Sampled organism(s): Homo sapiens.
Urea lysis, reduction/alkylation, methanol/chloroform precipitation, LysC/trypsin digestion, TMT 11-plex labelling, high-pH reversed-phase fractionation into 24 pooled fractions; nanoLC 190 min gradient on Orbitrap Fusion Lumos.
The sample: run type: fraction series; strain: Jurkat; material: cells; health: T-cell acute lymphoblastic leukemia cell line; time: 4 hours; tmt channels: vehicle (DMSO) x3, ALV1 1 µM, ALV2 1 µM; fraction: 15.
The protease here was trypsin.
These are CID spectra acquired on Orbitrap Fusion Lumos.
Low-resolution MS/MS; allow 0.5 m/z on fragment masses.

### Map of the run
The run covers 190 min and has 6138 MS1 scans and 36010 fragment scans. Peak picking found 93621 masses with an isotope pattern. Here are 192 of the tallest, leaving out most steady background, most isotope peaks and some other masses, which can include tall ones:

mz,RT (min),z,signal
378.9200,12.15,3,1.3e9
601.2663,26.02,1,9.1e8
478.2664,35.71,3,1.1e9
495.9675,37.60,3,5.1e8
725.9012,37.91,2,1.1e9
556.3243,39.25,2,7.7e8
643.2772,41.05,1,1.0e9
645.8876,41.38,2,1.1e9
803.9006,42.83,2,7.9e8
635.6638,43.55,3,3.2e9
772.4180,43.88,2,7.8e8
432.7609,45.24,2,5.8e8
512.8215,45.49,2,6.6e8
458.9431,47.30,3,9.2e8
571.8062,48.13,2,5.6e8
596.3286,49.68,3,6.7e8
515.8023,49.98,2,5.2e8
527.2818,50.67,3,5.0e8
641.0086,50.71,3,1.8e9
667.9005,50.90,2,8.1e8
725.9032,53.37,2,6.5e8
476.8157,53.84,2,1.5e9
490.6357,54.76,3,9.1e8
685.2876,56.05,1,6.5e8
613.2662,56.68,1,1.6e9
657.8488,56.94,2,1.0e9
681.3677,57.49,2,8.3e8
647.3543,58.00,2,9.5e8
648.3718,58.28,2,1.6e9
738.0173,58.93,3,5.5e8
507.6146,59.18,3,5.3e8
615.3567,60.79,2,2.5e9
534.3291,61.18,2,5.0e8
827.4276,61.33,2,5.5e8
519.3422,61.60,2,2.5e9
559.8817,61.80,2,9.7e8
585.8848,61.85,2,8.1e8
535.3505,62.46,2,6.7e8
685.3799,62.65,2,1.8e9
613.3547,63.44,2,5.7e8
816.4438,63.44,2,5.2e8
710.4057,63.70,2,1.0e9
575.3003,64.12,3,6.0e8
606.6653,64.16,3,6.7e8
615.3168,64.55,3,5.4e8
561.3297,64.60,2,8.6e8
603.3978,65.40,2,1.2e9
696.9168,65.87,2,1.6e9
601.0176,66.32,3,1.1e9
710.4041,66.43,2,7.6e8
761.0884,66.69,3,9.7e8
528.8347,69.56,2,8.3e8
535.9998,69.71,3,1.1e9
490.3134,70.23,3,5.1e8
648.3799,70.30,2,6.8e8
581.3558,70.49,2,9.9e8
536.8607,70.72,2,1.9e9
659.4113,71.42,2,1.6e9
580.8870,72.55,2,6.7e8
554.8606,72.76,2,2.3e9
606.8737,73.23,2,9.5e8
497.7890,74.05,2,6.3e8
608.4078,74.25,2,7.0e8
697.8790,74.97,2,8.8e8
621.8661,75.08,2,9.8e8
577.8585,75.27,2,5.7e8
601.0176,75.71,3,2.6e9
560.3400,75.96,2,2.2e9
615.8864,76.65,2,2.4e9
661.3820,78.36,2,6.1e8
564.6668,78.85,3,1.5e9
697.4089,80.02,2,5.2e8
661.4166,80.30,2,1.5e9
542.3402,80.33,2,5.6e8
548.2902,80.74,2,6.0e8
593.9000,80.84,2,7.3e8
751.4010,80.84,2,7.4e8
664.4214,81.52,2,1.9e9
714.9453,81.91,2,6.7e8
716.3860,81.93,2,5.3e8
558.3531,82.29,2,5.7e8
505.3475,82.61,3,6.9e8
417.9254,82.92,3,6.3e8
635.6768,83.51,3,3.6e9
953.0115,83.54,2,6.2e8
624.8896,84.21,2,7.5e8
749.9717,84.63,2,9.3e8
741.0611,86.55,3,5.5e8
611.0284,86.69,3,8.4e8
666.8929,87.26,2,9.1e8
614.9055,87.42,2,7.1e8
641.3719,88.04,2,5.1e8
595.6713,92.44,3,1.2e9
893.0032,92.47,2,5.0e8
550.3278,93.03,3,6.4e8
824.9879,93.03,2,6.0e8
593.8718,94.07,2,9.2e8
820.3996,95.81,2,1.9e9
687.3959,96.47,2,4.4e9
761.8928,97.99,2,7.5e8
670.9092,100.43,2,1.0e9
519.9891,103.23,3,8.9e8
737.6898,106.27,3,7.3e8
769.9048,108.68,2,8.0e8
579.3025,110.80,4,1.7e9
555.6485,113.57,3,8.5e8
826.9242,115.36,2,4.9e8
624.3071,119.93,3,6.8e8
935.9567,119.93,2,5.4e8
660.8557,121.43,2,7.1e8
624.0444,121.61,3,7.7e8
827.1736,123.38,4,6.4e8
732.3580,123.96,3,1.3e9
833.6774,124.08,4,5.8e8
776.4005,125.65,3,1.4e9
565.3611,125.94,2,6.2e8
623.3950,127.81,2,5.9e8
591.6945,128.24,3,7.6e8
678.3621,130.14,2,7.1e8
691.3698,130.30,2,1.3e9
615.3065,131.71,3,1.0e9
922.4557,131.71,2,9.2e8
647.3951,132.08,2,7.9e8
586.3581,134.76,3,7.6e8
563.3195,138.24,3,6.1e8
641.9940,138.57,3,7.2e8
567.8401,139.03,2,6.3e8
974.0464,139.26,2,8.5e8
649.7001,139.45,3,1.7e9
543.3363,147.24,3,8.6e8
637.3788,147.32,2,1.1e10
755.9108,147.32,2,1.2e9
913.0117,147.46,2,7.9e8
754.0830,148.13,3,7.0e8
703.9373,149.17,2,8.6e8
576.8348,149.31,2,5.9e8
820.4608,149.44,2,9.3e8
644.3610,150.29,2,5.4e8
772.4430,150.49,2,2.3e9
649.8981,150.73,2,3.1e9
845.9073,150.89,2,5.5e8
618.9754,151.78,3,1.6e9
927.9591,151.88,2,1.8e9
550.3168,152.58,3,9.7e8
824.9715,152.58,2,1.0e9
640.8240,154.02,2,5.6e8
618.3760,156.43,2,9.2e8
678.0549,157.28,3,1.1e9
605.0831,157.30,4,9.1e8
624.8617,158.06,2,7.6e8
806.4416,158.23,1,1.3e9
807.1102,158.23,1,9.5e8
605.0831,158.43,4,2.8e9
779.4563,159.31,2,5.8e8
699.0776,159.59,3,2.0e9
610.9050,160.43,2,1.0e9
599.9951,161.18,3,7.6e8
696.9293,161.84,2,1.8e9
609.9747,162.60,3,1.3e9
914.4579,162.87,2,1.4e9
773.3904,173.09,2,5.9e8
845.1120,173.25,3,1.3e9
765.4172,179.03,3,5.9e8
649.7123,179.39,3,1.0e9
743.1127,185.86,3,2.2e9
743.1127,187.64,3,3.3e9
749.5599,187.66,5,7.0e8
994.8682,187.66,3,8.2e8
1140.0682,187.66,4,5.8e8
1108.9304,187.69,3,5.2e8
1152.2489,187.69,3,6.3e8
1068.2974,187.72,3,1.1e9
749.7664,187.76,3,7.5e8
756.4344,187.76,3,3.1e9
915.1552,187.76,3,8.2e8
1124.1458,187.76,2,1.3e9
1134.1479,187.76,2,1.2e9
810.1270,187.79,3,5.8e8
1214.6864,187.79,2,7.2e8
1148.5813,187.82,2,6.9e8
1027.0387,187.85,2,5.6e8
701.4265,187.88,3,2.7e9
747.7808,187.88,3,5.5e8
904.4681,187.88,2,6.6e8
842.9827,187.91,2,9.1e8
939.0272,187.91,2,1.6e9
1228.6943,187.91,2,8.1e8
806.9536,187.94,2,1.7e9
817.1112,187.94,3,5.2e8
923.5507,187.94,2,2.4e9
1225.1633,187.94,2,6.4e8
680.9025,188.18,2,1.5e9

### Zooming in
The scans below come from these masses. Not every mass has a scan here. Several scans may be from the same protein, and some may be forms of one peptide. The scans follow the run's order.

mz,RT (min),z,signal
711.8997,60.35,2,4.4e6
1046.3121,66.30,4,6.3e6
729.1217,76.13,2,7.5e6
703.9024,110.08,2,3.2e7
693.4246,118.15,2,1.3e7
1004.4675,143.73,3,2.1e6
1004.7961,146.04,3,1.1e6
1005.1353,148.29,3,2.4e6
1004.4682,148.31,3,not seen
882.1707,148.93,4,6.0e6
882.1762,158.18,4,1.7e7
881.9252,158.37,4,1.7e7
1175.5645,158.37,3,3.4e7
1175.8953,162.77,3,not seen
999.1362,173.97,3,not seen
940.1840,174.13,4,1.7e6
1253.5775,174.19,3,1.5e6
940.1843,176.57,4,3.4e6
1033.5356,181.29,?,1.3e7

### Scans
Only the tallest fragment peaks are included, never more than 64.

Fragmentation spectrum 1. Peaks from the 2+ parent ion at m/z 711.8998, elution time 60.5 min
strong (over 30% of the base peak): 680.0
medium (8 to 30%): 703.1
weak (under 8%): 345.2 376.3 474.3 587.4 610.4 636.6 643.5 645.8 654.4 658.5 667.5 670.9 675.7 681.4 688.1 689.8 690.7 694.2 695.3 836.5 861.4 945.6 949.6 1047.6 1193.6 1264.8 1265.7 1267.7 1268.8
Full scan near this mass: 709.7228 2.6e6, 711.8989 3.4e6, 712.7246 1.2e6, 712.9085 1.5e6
Interpreted peaks: y1 = 376.3 | b2 = 474.3 | p-H2O++ = 703.1
Best match: [+229.1629]-DEIEAM[+15.9949]IK[+229.1629] (85%)
Source protein: Protein mono-ADP-ribosyltransferase PARP14 (PARP14, Q460N5)

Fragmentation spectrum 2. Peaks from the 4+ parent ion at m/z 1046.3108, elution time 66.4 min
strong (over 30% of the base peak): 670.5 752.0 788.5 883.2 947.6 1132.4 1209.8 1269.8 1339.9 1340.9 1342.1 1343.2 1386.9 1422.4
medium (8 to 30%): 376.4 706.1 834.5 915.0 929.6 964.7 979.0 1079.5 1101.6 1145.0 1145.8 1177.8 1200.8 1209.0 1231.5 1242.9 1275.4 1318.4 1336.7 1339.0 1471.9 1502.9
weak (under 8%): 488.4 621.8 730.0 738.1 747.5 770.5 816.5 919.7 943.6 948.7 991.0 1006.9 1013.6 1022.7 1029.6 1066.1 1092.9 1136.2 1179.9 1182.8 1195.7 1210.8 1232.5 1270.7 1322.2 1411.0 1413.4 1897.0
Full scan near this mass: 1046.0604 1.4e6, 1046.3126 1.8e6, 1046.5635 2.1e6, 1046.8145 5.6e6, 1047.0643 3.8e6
Interpreted peaks: y1 = 376.4 | y5 = 788.5 | y6 = 1145.8 | y7 = 1242.9 | y8 = 1339.9 | y8++ = 670.5 | y9 = 1411.0 | y9++ = 706.1 | y12++ = 883.2 | y14++ = 991.0 | y19++ = 1177.8 | y25+++ = 1079.5 | y28+++ = 1179.9 | y29+++ = 1209.0 | y31+++ = 1275.4 | b2 = 488.4 | b5 = 747.5 | b6 = 834.5 | b7 = 947.6 | b10 = 1502.9 | b10++ = 752.0 | b13++ = 915.0 | b14++ = 943.6 | b15++ = 979.0 | b16++ = 1022.7 | b17++ = 1066.1 | b18++ = 1101.6 | b19++ = 1145.0 | b20++ = 1209.8 | b22++ = 1322.2 | b23++ = 1386.9 | b24++ = 1422.4 | b27+++ = 1132.4 | b30+++ = 1231.5 | b31+++ = 1269.8 | b6-H2O = 816.5 | b7-H2O = 929.6 | b18-H2O++ = 1092.9 | b19-H2O++ = 1136.2 | b20-H2O++ = 1200.8 | b24-H2O++ = 1413.4 | b7 isotope = 948.7
Best match: [+229.1629]-EEASTSLPTK[+229.1629]PTQGASSASEPQEAPPK[+229.1629]PAEDK[+229.1629] (99%)
Source protein: Putative lipid scramblase CLPTM1 (CLPTM1, O96005)

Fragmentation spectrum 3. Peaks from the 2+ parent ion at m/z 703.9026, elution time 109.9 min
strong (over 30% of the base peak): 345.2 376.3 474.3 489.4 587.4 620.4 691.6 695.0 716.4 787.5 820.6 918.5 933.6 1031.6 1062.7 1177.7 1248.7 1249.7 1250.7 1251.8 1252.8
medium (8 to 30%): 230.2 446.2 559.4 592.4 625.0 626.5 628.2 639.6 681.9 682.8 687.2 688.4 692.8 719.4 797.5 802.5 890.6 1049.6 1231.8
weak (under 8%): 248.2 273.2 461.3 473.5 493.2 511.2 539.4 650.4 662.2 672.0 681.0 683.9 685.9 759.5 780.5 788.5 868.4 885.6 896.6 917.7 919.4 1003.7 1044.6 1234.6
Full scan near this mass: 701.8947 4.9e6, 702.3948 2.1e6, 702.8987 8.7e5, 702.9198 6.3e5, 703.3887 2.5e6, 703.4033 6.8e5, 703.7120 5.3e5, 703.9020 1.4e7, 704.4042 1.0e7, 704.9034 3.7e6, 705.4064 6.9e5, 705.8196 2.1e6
Interpreted peaks: y1 = 376.3 | y2 = 489.4 | y3 = 620.4 | y4 = 691.6 | y5 = 820.6 | y6 = 933.6 | y7 = 1062.7 | b1 = 345.2 | b2 = 474.3 | b3 = 587.4 | b4 = 716.4 | b5 = 787.5 | b6 = 918.5 | b7 = 1031.6 | y5-H2O = 802.5 | y7-H2O = 1044.6 | a2 = 446.2 | a3 = 559.4 | a5 = 759.5 | a6 = 890.6 | a7 = 1003.7 | p-H2O++ = 695.0 | y4 isotope = 692.8 | b5 isotope = 788.5 | b6 isotope = 919.4
Best match: [+229.1629]-DEIEAMIK[+229.1629] (99%)
Source protein: Protein mono-ADP-ribosyltransferase PARP14 (PARP14, Q460N5)

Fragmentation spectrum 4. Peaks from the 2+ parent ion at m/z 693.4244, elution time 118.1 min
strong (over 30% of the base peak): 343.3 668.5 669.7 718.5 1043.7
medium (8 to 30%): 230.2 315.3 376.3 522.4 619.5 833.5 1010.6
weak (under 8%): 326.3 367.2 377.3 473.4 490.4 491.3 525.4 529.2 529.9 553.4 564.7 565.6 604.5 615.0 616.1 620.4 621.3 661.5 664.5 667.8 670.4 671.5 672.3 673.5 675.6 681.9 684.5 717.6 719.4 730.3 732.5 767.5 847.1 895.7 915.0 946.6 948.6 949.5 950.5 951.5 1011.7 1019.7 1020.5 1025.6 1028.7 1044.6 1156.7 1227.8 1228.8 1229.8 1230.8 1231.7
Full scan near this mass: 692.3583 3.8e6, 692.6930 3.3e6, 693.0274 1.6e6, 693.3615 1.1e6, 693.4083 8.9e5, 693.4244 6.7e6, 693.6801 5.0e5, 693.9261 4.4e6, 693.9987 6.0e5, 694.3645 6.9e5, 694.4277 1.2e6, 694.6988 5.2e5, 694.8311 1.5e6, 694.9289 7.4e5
Interpreted peaks: y1 = 376.3 | y2 = 491.3 | y3 = 604.5 | y4 = 661.5 | y5 = 718.5 | y6 = 833.5 | y8 = 1043.7 | y8++ = 522.4 | b1 = 343.3 | b3 = 553.4 | b4 = 668.5 | b7 = 895.7 | b8 = 1010.6 | y8-H2O = 1025.6 | a1 = 315.3 | p-H2O++ = 684.5 | y1 isotope = 377.3 | b4 isotope = 669.7 | y5 isotope = 719.4 | b8 isotope = 1011.7 | y8 isotope = 1044.6
Best match: [+229.1629]-LPLDGGLDK[+229.1629] (99%)
Source protein: Protein mono-ADP-ribosyltransferase PARP14 (PARP14, Q460N5)

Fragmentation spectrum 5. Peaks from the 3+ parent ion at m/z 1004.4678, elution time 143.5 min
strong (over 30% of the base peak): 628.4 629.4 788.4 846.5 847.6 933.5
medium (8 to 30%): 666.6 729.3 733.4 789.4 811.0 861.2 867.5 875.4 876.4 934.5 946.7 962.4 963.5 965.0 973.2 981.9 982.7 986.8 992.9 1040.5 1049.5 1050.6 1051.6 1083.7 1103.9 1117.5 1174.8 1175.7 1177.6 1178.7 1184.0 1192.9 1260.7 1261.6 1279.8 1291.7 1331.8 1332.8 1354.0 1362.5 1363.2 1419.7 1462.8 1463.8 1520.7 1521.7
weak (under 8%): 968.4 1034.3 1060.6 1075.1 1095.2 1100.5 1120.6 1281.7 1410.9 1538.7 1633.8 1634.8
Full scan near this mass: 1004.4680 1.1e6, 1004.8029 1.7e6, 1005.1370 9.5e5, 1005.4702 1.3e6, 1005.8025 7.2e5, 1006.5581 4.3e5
Interpreted peaks: y5 = 628.4 | y6 = 788.4 | y7 = 875.4 | y8 = 962.4 | y9 = 1049.5 | y10 = 1120.6 | y11 = 1177.6 | y12 = 1291.7 | y21++ = 1083.7 | b5 = 733.4 | b6 = 846.5 | b7 = 933.5 | b10 = 1260.7 | b11 = 1331.8 | b12 = 1462.8 | b14 = 1633.8 | b15++ = 861.2 | b17++ = 946.7 | b18++ = 981.9 | b25++ = 1362.5 | y5 isotope = 629.4 | y6 isotope = 789.4 | b6 isotope = 847.6 | b7 isotope = 934.5 | y8 isotope = 963.5 | y9 isotope = 1050.6 | b10 isotope = 1261.6 | b11 isotope = 1332.8 | b12 isotope = 1463.8 | b14 isotope = 1634.8
Best match: [+229.1629]-GM[+15.9949]EGLISPTEAMGNSNGASSSC[+57.0215]PGWLR (99%)
Source protein: Serine/threonine-protein kinase Nek9 (NEK9, Q8TD19)

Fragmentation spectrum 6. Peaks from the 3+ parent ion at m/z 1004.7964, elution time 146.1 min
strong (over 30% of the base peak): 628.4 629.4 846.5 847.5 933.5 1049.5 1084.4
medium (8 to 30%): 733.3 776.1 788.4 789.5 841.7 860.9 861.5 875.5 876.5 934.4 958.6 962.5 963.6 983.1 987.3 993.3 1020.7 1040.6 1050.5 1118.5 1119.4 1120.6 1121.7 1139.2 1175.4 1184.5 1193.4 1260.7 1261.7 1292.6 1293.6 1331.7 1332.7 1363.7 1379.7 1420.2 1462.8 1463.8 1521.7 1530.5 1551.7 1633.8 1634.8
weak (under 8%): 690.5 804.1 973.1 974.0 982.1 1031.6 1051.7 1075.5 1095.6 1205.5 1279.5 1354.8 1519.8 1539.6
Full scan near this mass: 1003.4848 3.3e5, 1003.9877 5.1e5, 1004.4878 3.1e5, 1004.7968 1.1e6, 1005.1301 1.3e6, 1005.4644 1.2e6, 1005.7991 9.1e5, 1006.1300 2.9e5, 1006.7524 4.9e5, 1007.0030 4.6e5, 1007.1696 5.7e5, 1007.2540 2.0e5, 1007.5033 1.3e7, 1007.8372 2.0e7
Compared with scan 5, the neutral mass is about 0.99 Da heavier. The peaks in common include scan 5's b14, b15++, y5, y6, y7, y8, y9 and y10.
Interpreted peaks: y5 = 628.4 | y6 = 788.4 | y7 = 875.5 | y8 = 962.5 | y9 = 1049.5 | y10 = 1120.6 | y12 = 1292.6 | y13 = 1379.7 | y13++ = 690.5 | y15++ = 776.1 | y16++ = 841.7 | y20++ = 1040.6 | y21++ = 1084.4 | b5 = 733.3 | b6 = 846.5 | b7 = 933.5 | b10 = 1260.7 | b11 = 1331.7 | b12 = 1462.8 | b13 = 1519.8 | b14 = 1633.8 | b15++ = 860.9 | b22++ = 1193.4 | y5 isotope = 629.4 | y6 isotope = 789.5 | b6 isotope = 847.5 | y7 isotope = 876.5 | b7 isotope = 934.4 | y8 isotope = 963.6 | y9 isotope = 1050.5 | b10 isotope = 1261.7 | b11 isotope = 1332.7 | b12 isotope = 1463.8
Best match: [+229.1629]-GM[+15.9949]EGLISPTEAMGNSN[+0.9840]GASSSC[+57.0215]PGWLR (90%)
Source protein: Serine/threonine-protein kinase Nek9 (NEK9, Q8TD19)

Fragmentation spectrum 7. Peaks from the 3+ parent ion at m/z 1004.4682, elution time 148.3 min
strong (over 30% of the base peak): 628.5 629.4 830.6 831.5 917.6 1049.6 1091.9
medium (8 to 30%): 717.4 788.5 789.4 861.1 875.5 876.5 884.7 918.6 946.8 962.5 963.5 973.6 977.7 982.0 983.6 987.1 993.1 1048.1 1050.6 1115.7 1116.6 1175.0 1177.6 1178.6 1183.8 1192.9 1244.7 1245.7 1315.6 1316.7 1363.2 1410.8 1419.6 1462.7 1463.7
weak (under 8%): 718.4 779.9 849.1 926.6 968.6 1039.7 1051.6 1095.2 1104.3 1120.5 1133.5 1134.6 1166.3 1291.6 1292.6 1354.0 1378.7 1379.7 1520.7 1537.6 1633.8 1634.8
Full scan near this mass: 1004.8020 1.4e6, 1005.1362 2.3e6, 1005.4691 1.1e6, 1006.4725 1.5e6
Same precursor as scan 5, but 5 min later. A modification may sit on another residue here, which would move the fragments between the two sites. The peaks in common include scan 5's y5, y6, y7, y8, y9, y10, y11 and y12.
Interpreted peaks: y5 = 628.5 | y6 = 788.5 | y7 = 875.5 | y8 = 962.5 | y9 = 1049.6 | y10 = 1120.5 | y11 = 1177.6 | y12 = 1291.6 | y13 = 1378.7 | y16++ = 849.1 | y17++ = 884.7 | y20++ = 1048.1 | y21++ = 1091.9 | b5 = 717.4 | b6 = 830.6 | b7 = 917.6 | b9 = 1115.7 | b10 = 1244.7 | b11 = 1315.6 | b12 = 1462.7 | b14 = 1633.8 | b15++ = 861.1 | b17++ = 946.8 | b18++ = 982.0 | b22++ = 1192.9 | b26++ = 1419.6 | b22-H2O++ = 1183.8 | y5 isotope = 629.4 | b5 isotope = 718.4 | y6 isotope = 789.4 | b6 isotope = 831.5 | y7 isotope = 876.5 | b7 isotope = 918.6 | y8 isotope = 963.5 | y9 isotope = 1050.6 | b10 isotope = 1245.7 | y13 isotope = 1379.7 | b12 isotope = 1463.7 | b14 isotope = 1634.8
Best match: [+229.1629]-GMEGLISPTEAM[+15.9949]GNSNGASSSC[+57.0215]PGWLR (99%)
Source protein: Serine/threonine-protein kinase Nek9 (NEK9, Q8TD19)

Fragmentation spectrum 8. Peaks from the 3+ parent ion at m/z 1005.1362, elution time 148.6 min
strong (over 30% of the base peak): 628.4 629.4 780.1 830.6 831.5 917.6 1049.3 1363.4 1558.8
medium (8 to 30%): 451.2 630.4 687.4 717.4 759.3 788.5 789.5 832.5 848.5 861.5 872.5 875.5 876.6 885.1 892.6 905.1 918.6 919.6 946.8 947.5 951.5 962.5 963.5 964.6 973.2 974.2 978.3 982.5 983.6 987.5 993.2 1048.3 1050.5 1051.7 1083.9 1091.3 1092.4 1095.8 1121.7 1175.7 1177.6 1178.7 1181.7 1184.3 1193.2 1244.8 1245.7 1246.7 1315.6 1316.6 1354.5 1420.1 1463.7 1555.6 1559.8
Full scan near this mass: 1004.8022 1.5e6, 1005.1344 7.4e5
Interpreted peaks: y5 = 628.4 | y6 = 788.5 | y7 = 875.5 | y8 = 962.5 | y11 = 1177.6 | y17++ = 885.1 | y21++ = 1092.4 | b5 = 717.4 | b6 = 830.6 | b7 = 917.6 | b10 = 1244.8 | b11 = 1315.6 | b18++ = 982.5 | b22++ = 1193.2 | b22-H2O++ = 1184.3 | b25++ or y26++ = 1363.4 | y5 isotope = 629.4 | b6 isotope = 831.5 | y8 isotope = 963.5 | b10 isotope = 1245.7 | b11 isotope = 1316.6
Best match: [+229.1629]-GMEGLISPTEAM[+15.9949]GNSN[+0.9840]GASSSC[+57.0215]PGWLR at M+1 (35%) or [+229.1629]-GMEGLISPTEAM[+15.9949]GN[+0.9840]SNGASSSC[+57.0215]PGWLR at M+1 (30%) or [+229.1629]-GMEGLISPTEAM[+15.9949]GNSNGASSSC[+57.0215]PGWLR at M+2 (20%)
Source protein: Serine/threonine-protein kinase Nek9 (NEK9, Q8TD19)

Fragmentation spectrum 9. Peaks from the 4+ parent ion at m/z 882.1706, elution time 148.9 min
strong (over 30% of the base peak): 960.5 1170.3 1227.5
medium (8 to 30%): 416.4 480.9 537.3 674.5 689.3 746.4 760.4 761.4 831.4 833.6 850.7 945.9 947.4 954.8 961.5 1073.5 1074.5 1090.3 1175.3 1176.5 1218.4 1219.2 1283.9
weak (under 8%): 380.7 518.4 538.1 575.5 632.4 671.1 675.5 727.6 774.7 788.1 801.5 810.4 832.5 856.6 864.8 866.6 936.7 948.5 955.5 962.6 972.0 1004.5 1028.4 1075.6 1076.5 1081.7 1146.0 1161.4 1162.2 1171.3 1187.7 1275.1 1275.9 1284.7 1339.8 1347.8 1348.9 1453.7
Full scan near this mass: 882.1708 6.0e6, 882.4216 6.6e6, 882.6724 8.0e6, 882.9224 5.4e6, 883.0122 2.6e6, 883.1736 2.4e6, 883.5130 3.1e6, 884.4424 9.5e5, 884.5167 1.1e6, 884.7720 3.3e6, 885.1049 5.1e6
Interpreted peaks: y4 = 518.4 | y6 = 746.4 | y8 = 947.4 | y10 = 1176.5 | y12 = 1453.7 | y16++ = 954.8 | y19++ = 1090.3 | y20++ = 1170.3 | y21++ = 1227.5 | y22++ = 1283.9 | b3 = 575.5 | b5 = 689.3 | b6 = 760.4 | b7 = 831.4 | b7++ = 416.4 | b8 = 960.5 | b8++ = 480.9 | b9 = 1073.5 | b9++ = 537.3 | b10 = 1187.7 | b11++ = 674.5 | b15++ = 866.6 | y7 or y14++ = 833.6 | y16-NH3++ or y16-H2O++ = 945.9 | b6 isotope = 761.4 | b7 isotope = 832.5 | y8 isotope = 948.5 | b8 isotope = 961.5 | b9 isotope = 1074.5
Best match: [+229.1629]-DTEGGAAEINC[+57.0215]N[+0.9840]GVIEVINYTQNSNNETLR (70%) or [+229.1629]-DTEGGAAEINC[+57.0215]NGVIEVIN[+0.9840]YTQNSNNETLR (5%)
Source protein: SRSF protein kinase 1 (SRPK1, Q96SB4), if the peptide is right

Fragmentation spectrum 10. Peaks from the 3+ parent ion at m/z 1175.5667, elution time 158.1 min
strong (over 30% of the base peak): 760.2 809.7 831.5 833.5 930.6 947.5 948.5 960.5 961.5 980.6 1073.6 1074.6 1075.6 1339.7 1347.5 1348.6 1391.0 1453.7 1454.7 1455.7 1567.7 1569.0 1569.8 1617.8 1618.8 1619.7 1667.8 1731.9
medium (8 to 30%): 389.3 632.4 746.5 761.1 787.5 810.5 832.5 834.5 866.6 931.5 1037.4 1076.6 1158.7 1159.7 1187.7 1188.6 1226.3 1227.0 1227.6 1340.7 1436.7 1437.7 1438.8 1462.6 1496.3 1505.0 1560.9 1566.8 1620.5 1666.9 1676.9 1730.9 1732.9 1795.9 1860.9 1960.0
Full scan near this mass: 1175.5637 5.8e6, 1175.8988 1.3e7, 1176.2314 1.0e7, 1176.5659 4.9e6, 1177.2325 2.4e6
Interpreted peaks: y3 = 389.3 | y5 = 632.4 | y6 = 746.5 | y7 = 833.5 | y8 = 947.5 | y9 = 1075.6 | y11 = 1339.7 | y12 = 1453.7 | y13 = 1566.8 | y21++ = 1227.0 | b7 = 831.5 | b8 = 960.5 | b9 = 1073.6 | b10 = 1187.7 | b14 = 1617.8 | b15 = 1730.9 | b16++ = 930.6 | b27++ = 1569.0 | y10-H2O = 1158.7 | y12-NH3 = 1436.7 | b29-H2O++ = 1666.9 | a10 or y10-NH3 = 1159.7 | b7 isotope = 832.5 | y7 isotope = 834.5 | y8 isotope = 948.5 | b8 isotope = 961.5 | b9 isotope = 1074.6 | y9 isotope = 1076.6 | y11 isotope = 1340.7 | y12-NH3 isotope = 1437.7 | y13 isotope = 1567.7
Best match: [+229.1629]-DTEGGAAEINC[+57.0215]NGVIEVINYTQNSNNETLR (99%)
Source protein: SRSF protein kinase 1 (SRPK1, Q96SB4)

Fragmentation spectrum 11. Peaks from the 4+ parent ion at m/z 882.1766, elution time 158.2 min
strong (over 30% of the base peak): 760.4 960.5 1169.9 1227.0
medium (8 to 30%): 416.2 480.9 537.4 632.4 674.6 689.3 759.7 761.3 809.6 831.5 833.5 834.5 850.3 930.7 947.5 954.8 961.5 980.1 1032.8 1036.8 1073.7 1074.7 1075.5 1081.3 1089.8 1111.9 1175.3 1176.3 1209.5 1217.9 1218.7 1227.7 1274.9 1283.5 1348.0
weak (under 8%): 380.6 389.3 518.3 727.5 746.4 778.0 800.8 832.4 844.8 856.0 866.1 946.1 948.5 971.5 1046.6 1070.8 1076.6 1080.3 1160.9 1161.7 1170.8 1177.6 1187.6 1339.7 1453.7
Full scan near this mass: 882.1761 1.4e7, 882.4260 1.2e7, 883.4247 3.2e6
Interpreted peaks: y3 = 389.3 | y4 = 518.3 | y6 = 746.4 | y7 = 833.5 | y8 = 947.5 | y11 = 1339.7 | y12 = 1453.7 | y12++ = 727.5 | y16++ = 954.8 | y18++ = 1032.8 | y19++ = 1089.8 | y20++ = 1169.9 | y21++ = 1227.0 | y22++ = 1283.5 | y23++ = 1348.0 | b5 = 689.3 | b6 = 760.4 | b7 = 831.5 | b8 = 960.5 | b9 = 1073.7 | b10 = 1187.6 | b11++ = 674.6 | b14++ = 809.6 | b15++ = 866.1 | b16++ = 930.7 | b17++ = 980.1 | b18++ = 1036.8 | b20++ = 1175.3 | y21-H2O++ = 1217.9 | y5 or b4 = 632.4 | b6 isotope = 761.3 | b7 isotope = 832.4 | y7 isotope = 834.5 | y8 isotope = 948.5 | b8 isotope = 961.5 | b9 isotope = 1074.7
Best match: [+229.1629]-DTEGGAAEINC[+57.0215]NGVIEVINYTQNSNNETLR at M+1 (98%)
Source protein: SRSF protein kinase 1 (SRPK1, Q96SB4)

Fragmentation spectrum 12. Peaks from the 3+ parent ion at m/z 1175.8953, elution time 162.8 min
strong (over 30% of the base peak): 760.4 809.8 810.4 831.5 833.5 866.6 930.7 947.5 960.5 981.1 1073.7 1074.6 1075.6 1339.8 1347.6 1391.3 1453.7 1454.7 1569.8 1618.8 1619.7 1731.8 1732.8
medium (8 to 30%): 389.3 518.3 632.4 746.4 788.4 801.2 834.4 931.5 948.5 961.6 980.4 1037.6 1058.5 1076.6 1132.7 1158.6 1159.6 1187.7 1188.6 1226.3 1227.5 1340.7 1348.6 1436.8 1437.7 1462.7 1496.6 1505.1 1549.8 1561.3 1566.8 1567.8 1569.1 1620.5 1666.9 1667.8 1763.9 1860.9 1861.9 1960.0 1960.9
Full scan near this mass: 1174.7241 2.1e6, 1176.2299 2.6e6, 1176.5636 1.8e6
Against scan 10, this peptide measures about 0.99 Da heavier. Shared peaks include that scan's y6, y7, y8, y9, y11, y12, y13 and y21++.
Interpreted peaks: y3 = 389.3 | y4 = 518.3 | y6 = 746.4 | y7 = 833.5 | y8 = 947.5 | y9 = 1075.6 | y11 = 1339.8 | y12 = 1453.7 | y13 = 1566.8 | y21++ = 1227.5 | b6 = 760.4 | b7 = 831.5 | b8 = 960.5 | b9 = 1073.7 | b10 = 1187.7 | b11 = 1347.6 | b12 = 1462.7 | b14 = 1618.8 | b15 = 1731.8 | b15++ = 866.6 | b16 = 1860.9 | b16++ = 930.7 | b17 = 1960.0 | b17++ = 980.4 | b21++ = 1226.3 | b26++ = 1505.1 | b27++ = 1569.1 | y9-NH3 = 1058.5 | y10-H2O = 1158.6 | y12-NH3 = 1436.8 | y13-NH3 = 1549.8 | y5 or b4 = 632.4 | y10-NH3 or a10 = 1159.6 | y7 isotope = 834.4 | y8 isotope = 948.5 | b8 isotope = 961.6 | b9 isotope = 1074.6 | y9 isotope = 1076.6 | b10 isotope = 1188.6 | y11 isotope = 1340.7 | b11 isotope = 1348.6 | y12-NH3 isotope = 1437.7 | y12 isotope = 1454.7 | y13 isotope = 1567.8 | b14 isotope = 1619.7 | b15 isotope = 1732.8 | b16 isotope = 1861.9 | b17 isotope = 1960.9
Best match: [+229.1629]-DTEGGAAEINC[+57.0215]N[+0.9840]GVIEVINYTQNSNNETLR (65%) or [+229.1629]-DTEGGAAEIN[+0.9840]C[+57.0215]NGVIEVINYTQNSNNETLR (30%)
Source protein: SRSF protein kinase 1 (SRPK1, Q96SB4)

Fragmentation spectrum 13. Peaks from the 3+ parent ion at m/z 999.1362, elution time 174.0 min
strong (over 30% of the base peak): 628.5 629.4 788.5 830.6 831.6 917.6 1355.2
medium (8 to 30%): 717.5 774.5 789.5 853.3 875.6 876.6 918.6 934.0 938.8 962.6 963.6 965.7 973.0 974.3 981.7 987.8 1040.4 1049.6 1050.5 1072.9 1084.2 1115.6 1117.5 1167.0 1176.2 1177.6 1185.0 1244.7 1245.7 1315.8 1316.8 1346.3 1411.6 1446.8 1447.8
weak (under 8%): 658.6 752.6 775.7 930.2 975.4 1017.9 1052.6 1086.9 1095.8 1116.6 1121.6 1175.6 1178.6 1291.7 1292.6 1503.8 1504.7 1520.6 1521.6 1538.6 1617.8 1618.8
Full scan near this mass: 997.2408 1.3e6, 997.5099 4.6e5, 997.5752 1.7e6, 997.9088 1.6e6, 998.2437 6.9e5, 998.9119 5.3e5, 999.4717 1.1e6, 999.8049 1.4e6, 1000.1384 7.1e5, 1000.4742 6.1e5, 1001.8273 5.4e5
Against scan 5, the neutral mass is about 15.99 Da lighter. Recurring here: that scan's y5, y6, y7, y8, y9, y11 and y12. Shifted by that mass: that scan's b5 to 717.5, b6 to 830.6, b7 to 917.6, b10 to 1244.7, b11 to 1315.8.
Interpreted peaks: y5 = 628.5 | y6 = 788.5 | y7 = 875.6 | y8 = 962.6 | y9 = 1049.6 | y11 = 1177.6 | y12 = 1291.7 | y20++ = 1040.4 | b5 = 717.5 | b6 = 830.6 | b7 = 917.6 | b9 = 1115.6 | b10 = 1244.7 | b11 = 1315.8 | b12 = 1446.8 | b13 = 1503.8 | b13++ = 752.6 | b14 = 1617.8 | b15++ = 853.3 | b17++ = 938.8 | b18++ = 974.3 | b22++ = 1185.0 | b26++ = 1411.6 | b21-H2O++ = 1095.8 | b22-H2O++ = 1175.6 | y5 isotope = 629.4 | y6 isotope = 789.5 | b6 isotope = 831.6 | b7 isotope = 918.6 | y8 isotope = 963.6 | y9 isotope = 1050.5 | b9 isotope = 1116.6 | y11 isotope = 1178.6 | b10 isotope = 1245.7 | y12 isotope = 1292.6 | b11 isotope = 1316.8 | b12 isotope = 1447.8 | b13 isotope = 1504.7 | b14 isotope = 1618.8
Best match: [+229.1629]-GMEGLISPTEAMGNSNGASSSC[+57.0215]PGWLR (99%)
Source protein: Serine/threonine-protein kinase Nek9 (NEK9, Q8TD19)

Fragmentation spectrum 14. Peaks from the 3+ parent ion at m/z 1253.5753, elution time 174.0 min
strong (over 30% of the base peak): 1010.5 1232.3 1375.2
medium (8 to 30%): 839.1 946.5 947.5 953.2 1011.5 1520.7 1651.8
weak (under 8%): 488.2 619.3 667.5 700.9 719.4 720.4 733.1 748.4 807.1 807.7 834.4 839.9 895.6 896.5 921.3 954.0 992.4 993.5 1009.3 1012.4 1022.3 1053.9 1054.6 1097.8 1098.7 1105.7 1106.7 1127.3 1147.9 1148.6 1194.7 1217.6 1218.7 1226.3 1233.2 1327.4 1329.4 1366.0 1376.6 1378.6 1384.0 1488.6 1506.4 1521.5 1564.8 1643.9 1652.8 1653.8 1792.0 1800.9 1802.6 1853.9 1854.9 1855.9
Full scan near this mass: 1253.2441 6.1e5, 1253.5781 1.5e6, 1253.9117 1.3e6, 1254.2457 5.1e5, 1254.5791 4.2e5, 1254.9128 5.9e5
Interpreted peaks: y6 = 719.4 | y14 = 1651.8 | y16 = 1853.9 | b3 = 619.3 | b4 = 748.4 | b6 = 1010.5 | b8++ = 733.1 | b10++ = 839.1 | b12++ = 953.2 | b14++ = 1053.9 | b15++ = 1097.8 | b18++ = 1327.4 | b19++ = 1384.0 | b22++ = 1520.7 | b6 isotope = 1011.5 | y14 isotope = 1652.8 | y16 isotope = 1854.9
Best match: [+229.1629]-EEMEM[+15.9949]DPK[+229.1629]PDLDSDSWC[+57.0215]LLGTDSC[+57.0215]RPSL at M+1 (90%) or [+229.1629]-EEM[+15.9949]EMDPK[+229.1629]PDLDSDSWC[+57.0215]LLGTDSC[+57.0215]RPSL at M+1 (5%)
Source protein: Serine/threonine-protein kinase Nek9 (NEK9, Q8TD19)

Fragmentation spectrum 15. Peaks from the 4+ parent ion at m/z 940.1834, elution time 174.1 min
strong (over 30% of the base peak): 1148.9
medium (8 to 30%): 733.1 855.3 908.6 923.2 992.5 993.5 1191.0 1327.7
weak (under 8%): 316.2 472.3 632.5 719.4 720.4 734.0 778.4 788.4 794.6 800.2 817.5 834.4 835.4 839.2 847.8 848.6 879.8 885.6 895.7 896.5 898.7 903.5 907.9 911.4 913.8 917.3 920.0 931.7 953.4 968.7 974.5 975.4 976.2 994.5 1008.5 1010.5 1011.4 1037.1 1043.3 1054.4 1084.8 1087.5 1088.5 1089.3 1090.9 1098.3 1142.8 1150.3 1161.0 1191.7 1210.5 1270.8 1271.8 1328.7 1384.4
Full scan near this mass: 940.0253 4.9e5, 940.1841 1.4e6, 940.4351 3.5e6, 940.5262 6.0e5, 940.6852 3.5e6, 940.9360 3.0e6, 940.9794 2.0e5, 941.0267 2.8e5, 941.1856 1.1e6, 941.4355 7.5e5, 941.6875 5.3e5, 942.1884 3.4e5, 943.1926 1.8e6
Interpreted peaks: y3 = 316.2 | y4 = 472.3 | y5 = 632.5 | y6 = 719.4 | y7 = 834.4 | y9 = 992.5 | b6 = 1010.5 | b8++ = 733.1 | b16++ = 1191.0 | b17++ = 1270.8 | y9-H2O = 974.5 | y10-H2O = 1087.5 | y6 isotope = 720.4 | y7 isotope = 835.4 | y9-H2O isotope = 975.4 | y9 isotope = 993.5 | b6 isotope = 1011.4
Best match: [+229.1629]-EEM[+15.9949]EMDPK[+229.1629]PDLDSDSWC[+57.0215]LLGTDSC[+57.0215]RPSL (65%) or [+229.1629]-EEMEM[+15.9949]DPK[+229.1629]PDLDSDSWC[+57.0215]LLGTDSC[+57.0215]RPSL (30%)
Source protein: Serine/threonine-protein kinase Nek9 (NEK9, Q8TD19)

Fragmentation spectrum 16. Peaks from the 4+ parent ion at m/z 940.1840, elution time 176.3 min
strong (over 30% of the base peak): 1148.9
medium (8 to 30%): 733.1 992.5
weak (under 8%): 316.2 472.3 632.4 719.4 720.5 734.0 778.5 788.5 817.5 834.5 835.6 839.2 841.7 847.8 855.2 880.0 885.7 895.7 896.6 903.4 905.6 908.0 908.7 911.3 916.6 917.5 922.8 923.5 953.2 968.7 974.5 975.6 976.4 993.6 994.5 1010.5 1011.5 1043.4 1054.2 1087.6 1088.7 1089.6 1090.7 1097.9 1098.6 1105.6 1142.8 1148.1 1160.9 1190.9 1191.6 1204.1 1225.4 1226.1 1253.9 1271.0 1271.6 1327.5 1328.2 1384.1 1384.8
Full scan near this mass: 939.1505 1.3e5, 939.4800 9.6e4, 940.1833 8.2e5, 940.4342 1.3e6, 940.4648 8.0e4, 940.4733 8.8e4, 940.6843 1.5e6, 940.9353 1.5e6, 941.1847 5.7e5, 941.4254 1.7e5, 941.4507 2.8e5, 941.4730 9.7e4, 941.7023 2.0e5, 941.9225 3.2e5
Interpreted peaks: y3 = 316.2 | y4 = 472.3 | y5 = 632.4 | y6 = 719.4 | y7 = 834.5 | y9 = 992.5 | y10 = 1105.6 | b6 = 1010.5 | b8++ = 733.1 | b14++ = 1054.2 | y8-H2O = 917.5 | y9-H2O = 974.5 | y10-H2O = 1087.6 | y6 isotope = 720.5 | y7 isotope = 835.6 | y9 isotope = 993.6 | b6 isotope = 1011.5
Best match: [+229.1629]-EEM[+15.9949]EMDPK[+229.1629]PDLDSDSWC[+57.0215]LLGTDSC[+57.0215]RPSL (65%) or [+229.1629]-EEMEM[+15.9949]DPK[+229.1629]PDLDSDSWC[+57.0215]LLGTDSC[+57.0215]RPSL (35%)
Source protein: Serine/threonine-protein kinase Nek9 (NEK9, Q8TD19)

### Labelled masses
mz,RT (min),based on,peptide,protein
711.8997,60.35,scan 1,[+229.1629]-DEIEAM[+15.9949]IK[+229.1629],PARP14
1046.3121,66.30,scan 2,[+229.1629]-EEASTSLPTK[+229.1629]PTQGASSASEPQEAPPK[+229.1629]PAEDK[+229.1629],CLPTM1
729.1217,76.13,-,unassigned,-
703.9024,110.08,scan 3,[+229.1629]-DEIEAMIK[+229.1629],PARP14
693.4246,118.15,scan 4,[+229.1629]-LPLDGGLDK[+229.1629],PARP14
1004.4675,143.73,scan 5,[+229.1629]-GM[+15.9949]EGLISPTEAMGNSNGASSSC[+57.0215]PGWLR,NEK9
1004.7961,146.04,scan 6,[+229.1629]-GM[+15.9949]EGLISPTEAMGNSN[+0.9840]GASSSC[+57.0215]PGWLR,NEK9
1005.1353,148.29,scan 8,[+229.1629]-GMEGLISPTEAM[+15.9949]GNSN[+0.9840]GASSSC[+57.0215]PGWLR at M+1 (uncertain),NEK9
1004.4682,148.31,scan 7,[+229.1629]-GMEGLISPTEAM[+15.9949]GNSNGASSSC[+57.0215]PGWLR,NEK9
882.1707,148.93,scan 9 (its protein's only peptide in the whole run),[+229.1629]-DTEGGAAEINC[+57.0215]N[+0.9840]GVIEVINYTQNSNNETLR (uncertain),"SRPK1, if the peptide is right (rests on one peptide)"
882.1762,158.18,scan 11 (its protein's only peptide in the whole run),[+229.1629]-DTEGGAAEINC[+57.0215]NGVIEVINYTQNSNNETLR at M+1,SRPK1 (rests on one peptide)
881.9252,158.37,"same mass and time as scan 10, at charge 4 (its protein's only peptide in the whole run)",[+229.1629]-DTEGGAAEINC[+57.0215]NGVIEVINYTQNSNNETLR,SRPK1 (rests on one peptide)
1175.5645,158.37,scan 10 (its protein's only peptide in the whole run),[+229.1629]-DTEGGAAEINC[+57.0215]NGVIEVINYTQNSNNETLR,SRPK1 (rests on one peptide)
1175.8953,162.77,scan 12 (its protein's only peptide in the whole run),[+229.1629]-DTEGGAAEINC[+57.0215]N[+0.9840]GVIEVINYTQNSNNETLR (site uncertain),SRPK1 (rests on one peptide)
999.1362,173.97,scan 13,[+229.1629]-GMEGLISPTEAMGNSNGASSSC[+57.0215]PGWLR,NEK9
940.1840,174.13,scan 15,[+229.1629]-EEM[+15.9949]EMDPK[+229.1629]PDLDSDSWC[+57.0215]LLGTDSC[+57.0215]RPSL (site uncertain),NEK9
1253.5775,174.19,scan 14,[+229.1629]-EEMEM[+15.9949]DPK[+229.1629]PDLDSDSWC[+57.0215]LLGTDSC[+57.0215]RPSL at M+1 (site uncertain),NEK9
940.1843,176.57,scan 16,[+229.1629]-EEM[+15.9949]EMDPK[+229.1629]PDLDSDSWC[+57.0215]LLGTDSC[+57.0215]RPSL (site uncertain),NEK9
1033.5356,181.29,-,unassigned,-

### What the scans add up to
- Scans 1, 3 and 4: 2 peptides of Protein mono-ADP-ribosyltransferase PARP14 (PARP14, Q460N5). These scans cover residues 128-136 and 1509-1516 of its 1801 residues.
- Scans 5, 6, 7, 8, 13, 14, 15 and 16: 2 peptides of Serine/threonine-protein kinase Nek9 (NEK9, Q8TD19). These scans cover residues 787-813 and 952-979 of its 979 residues.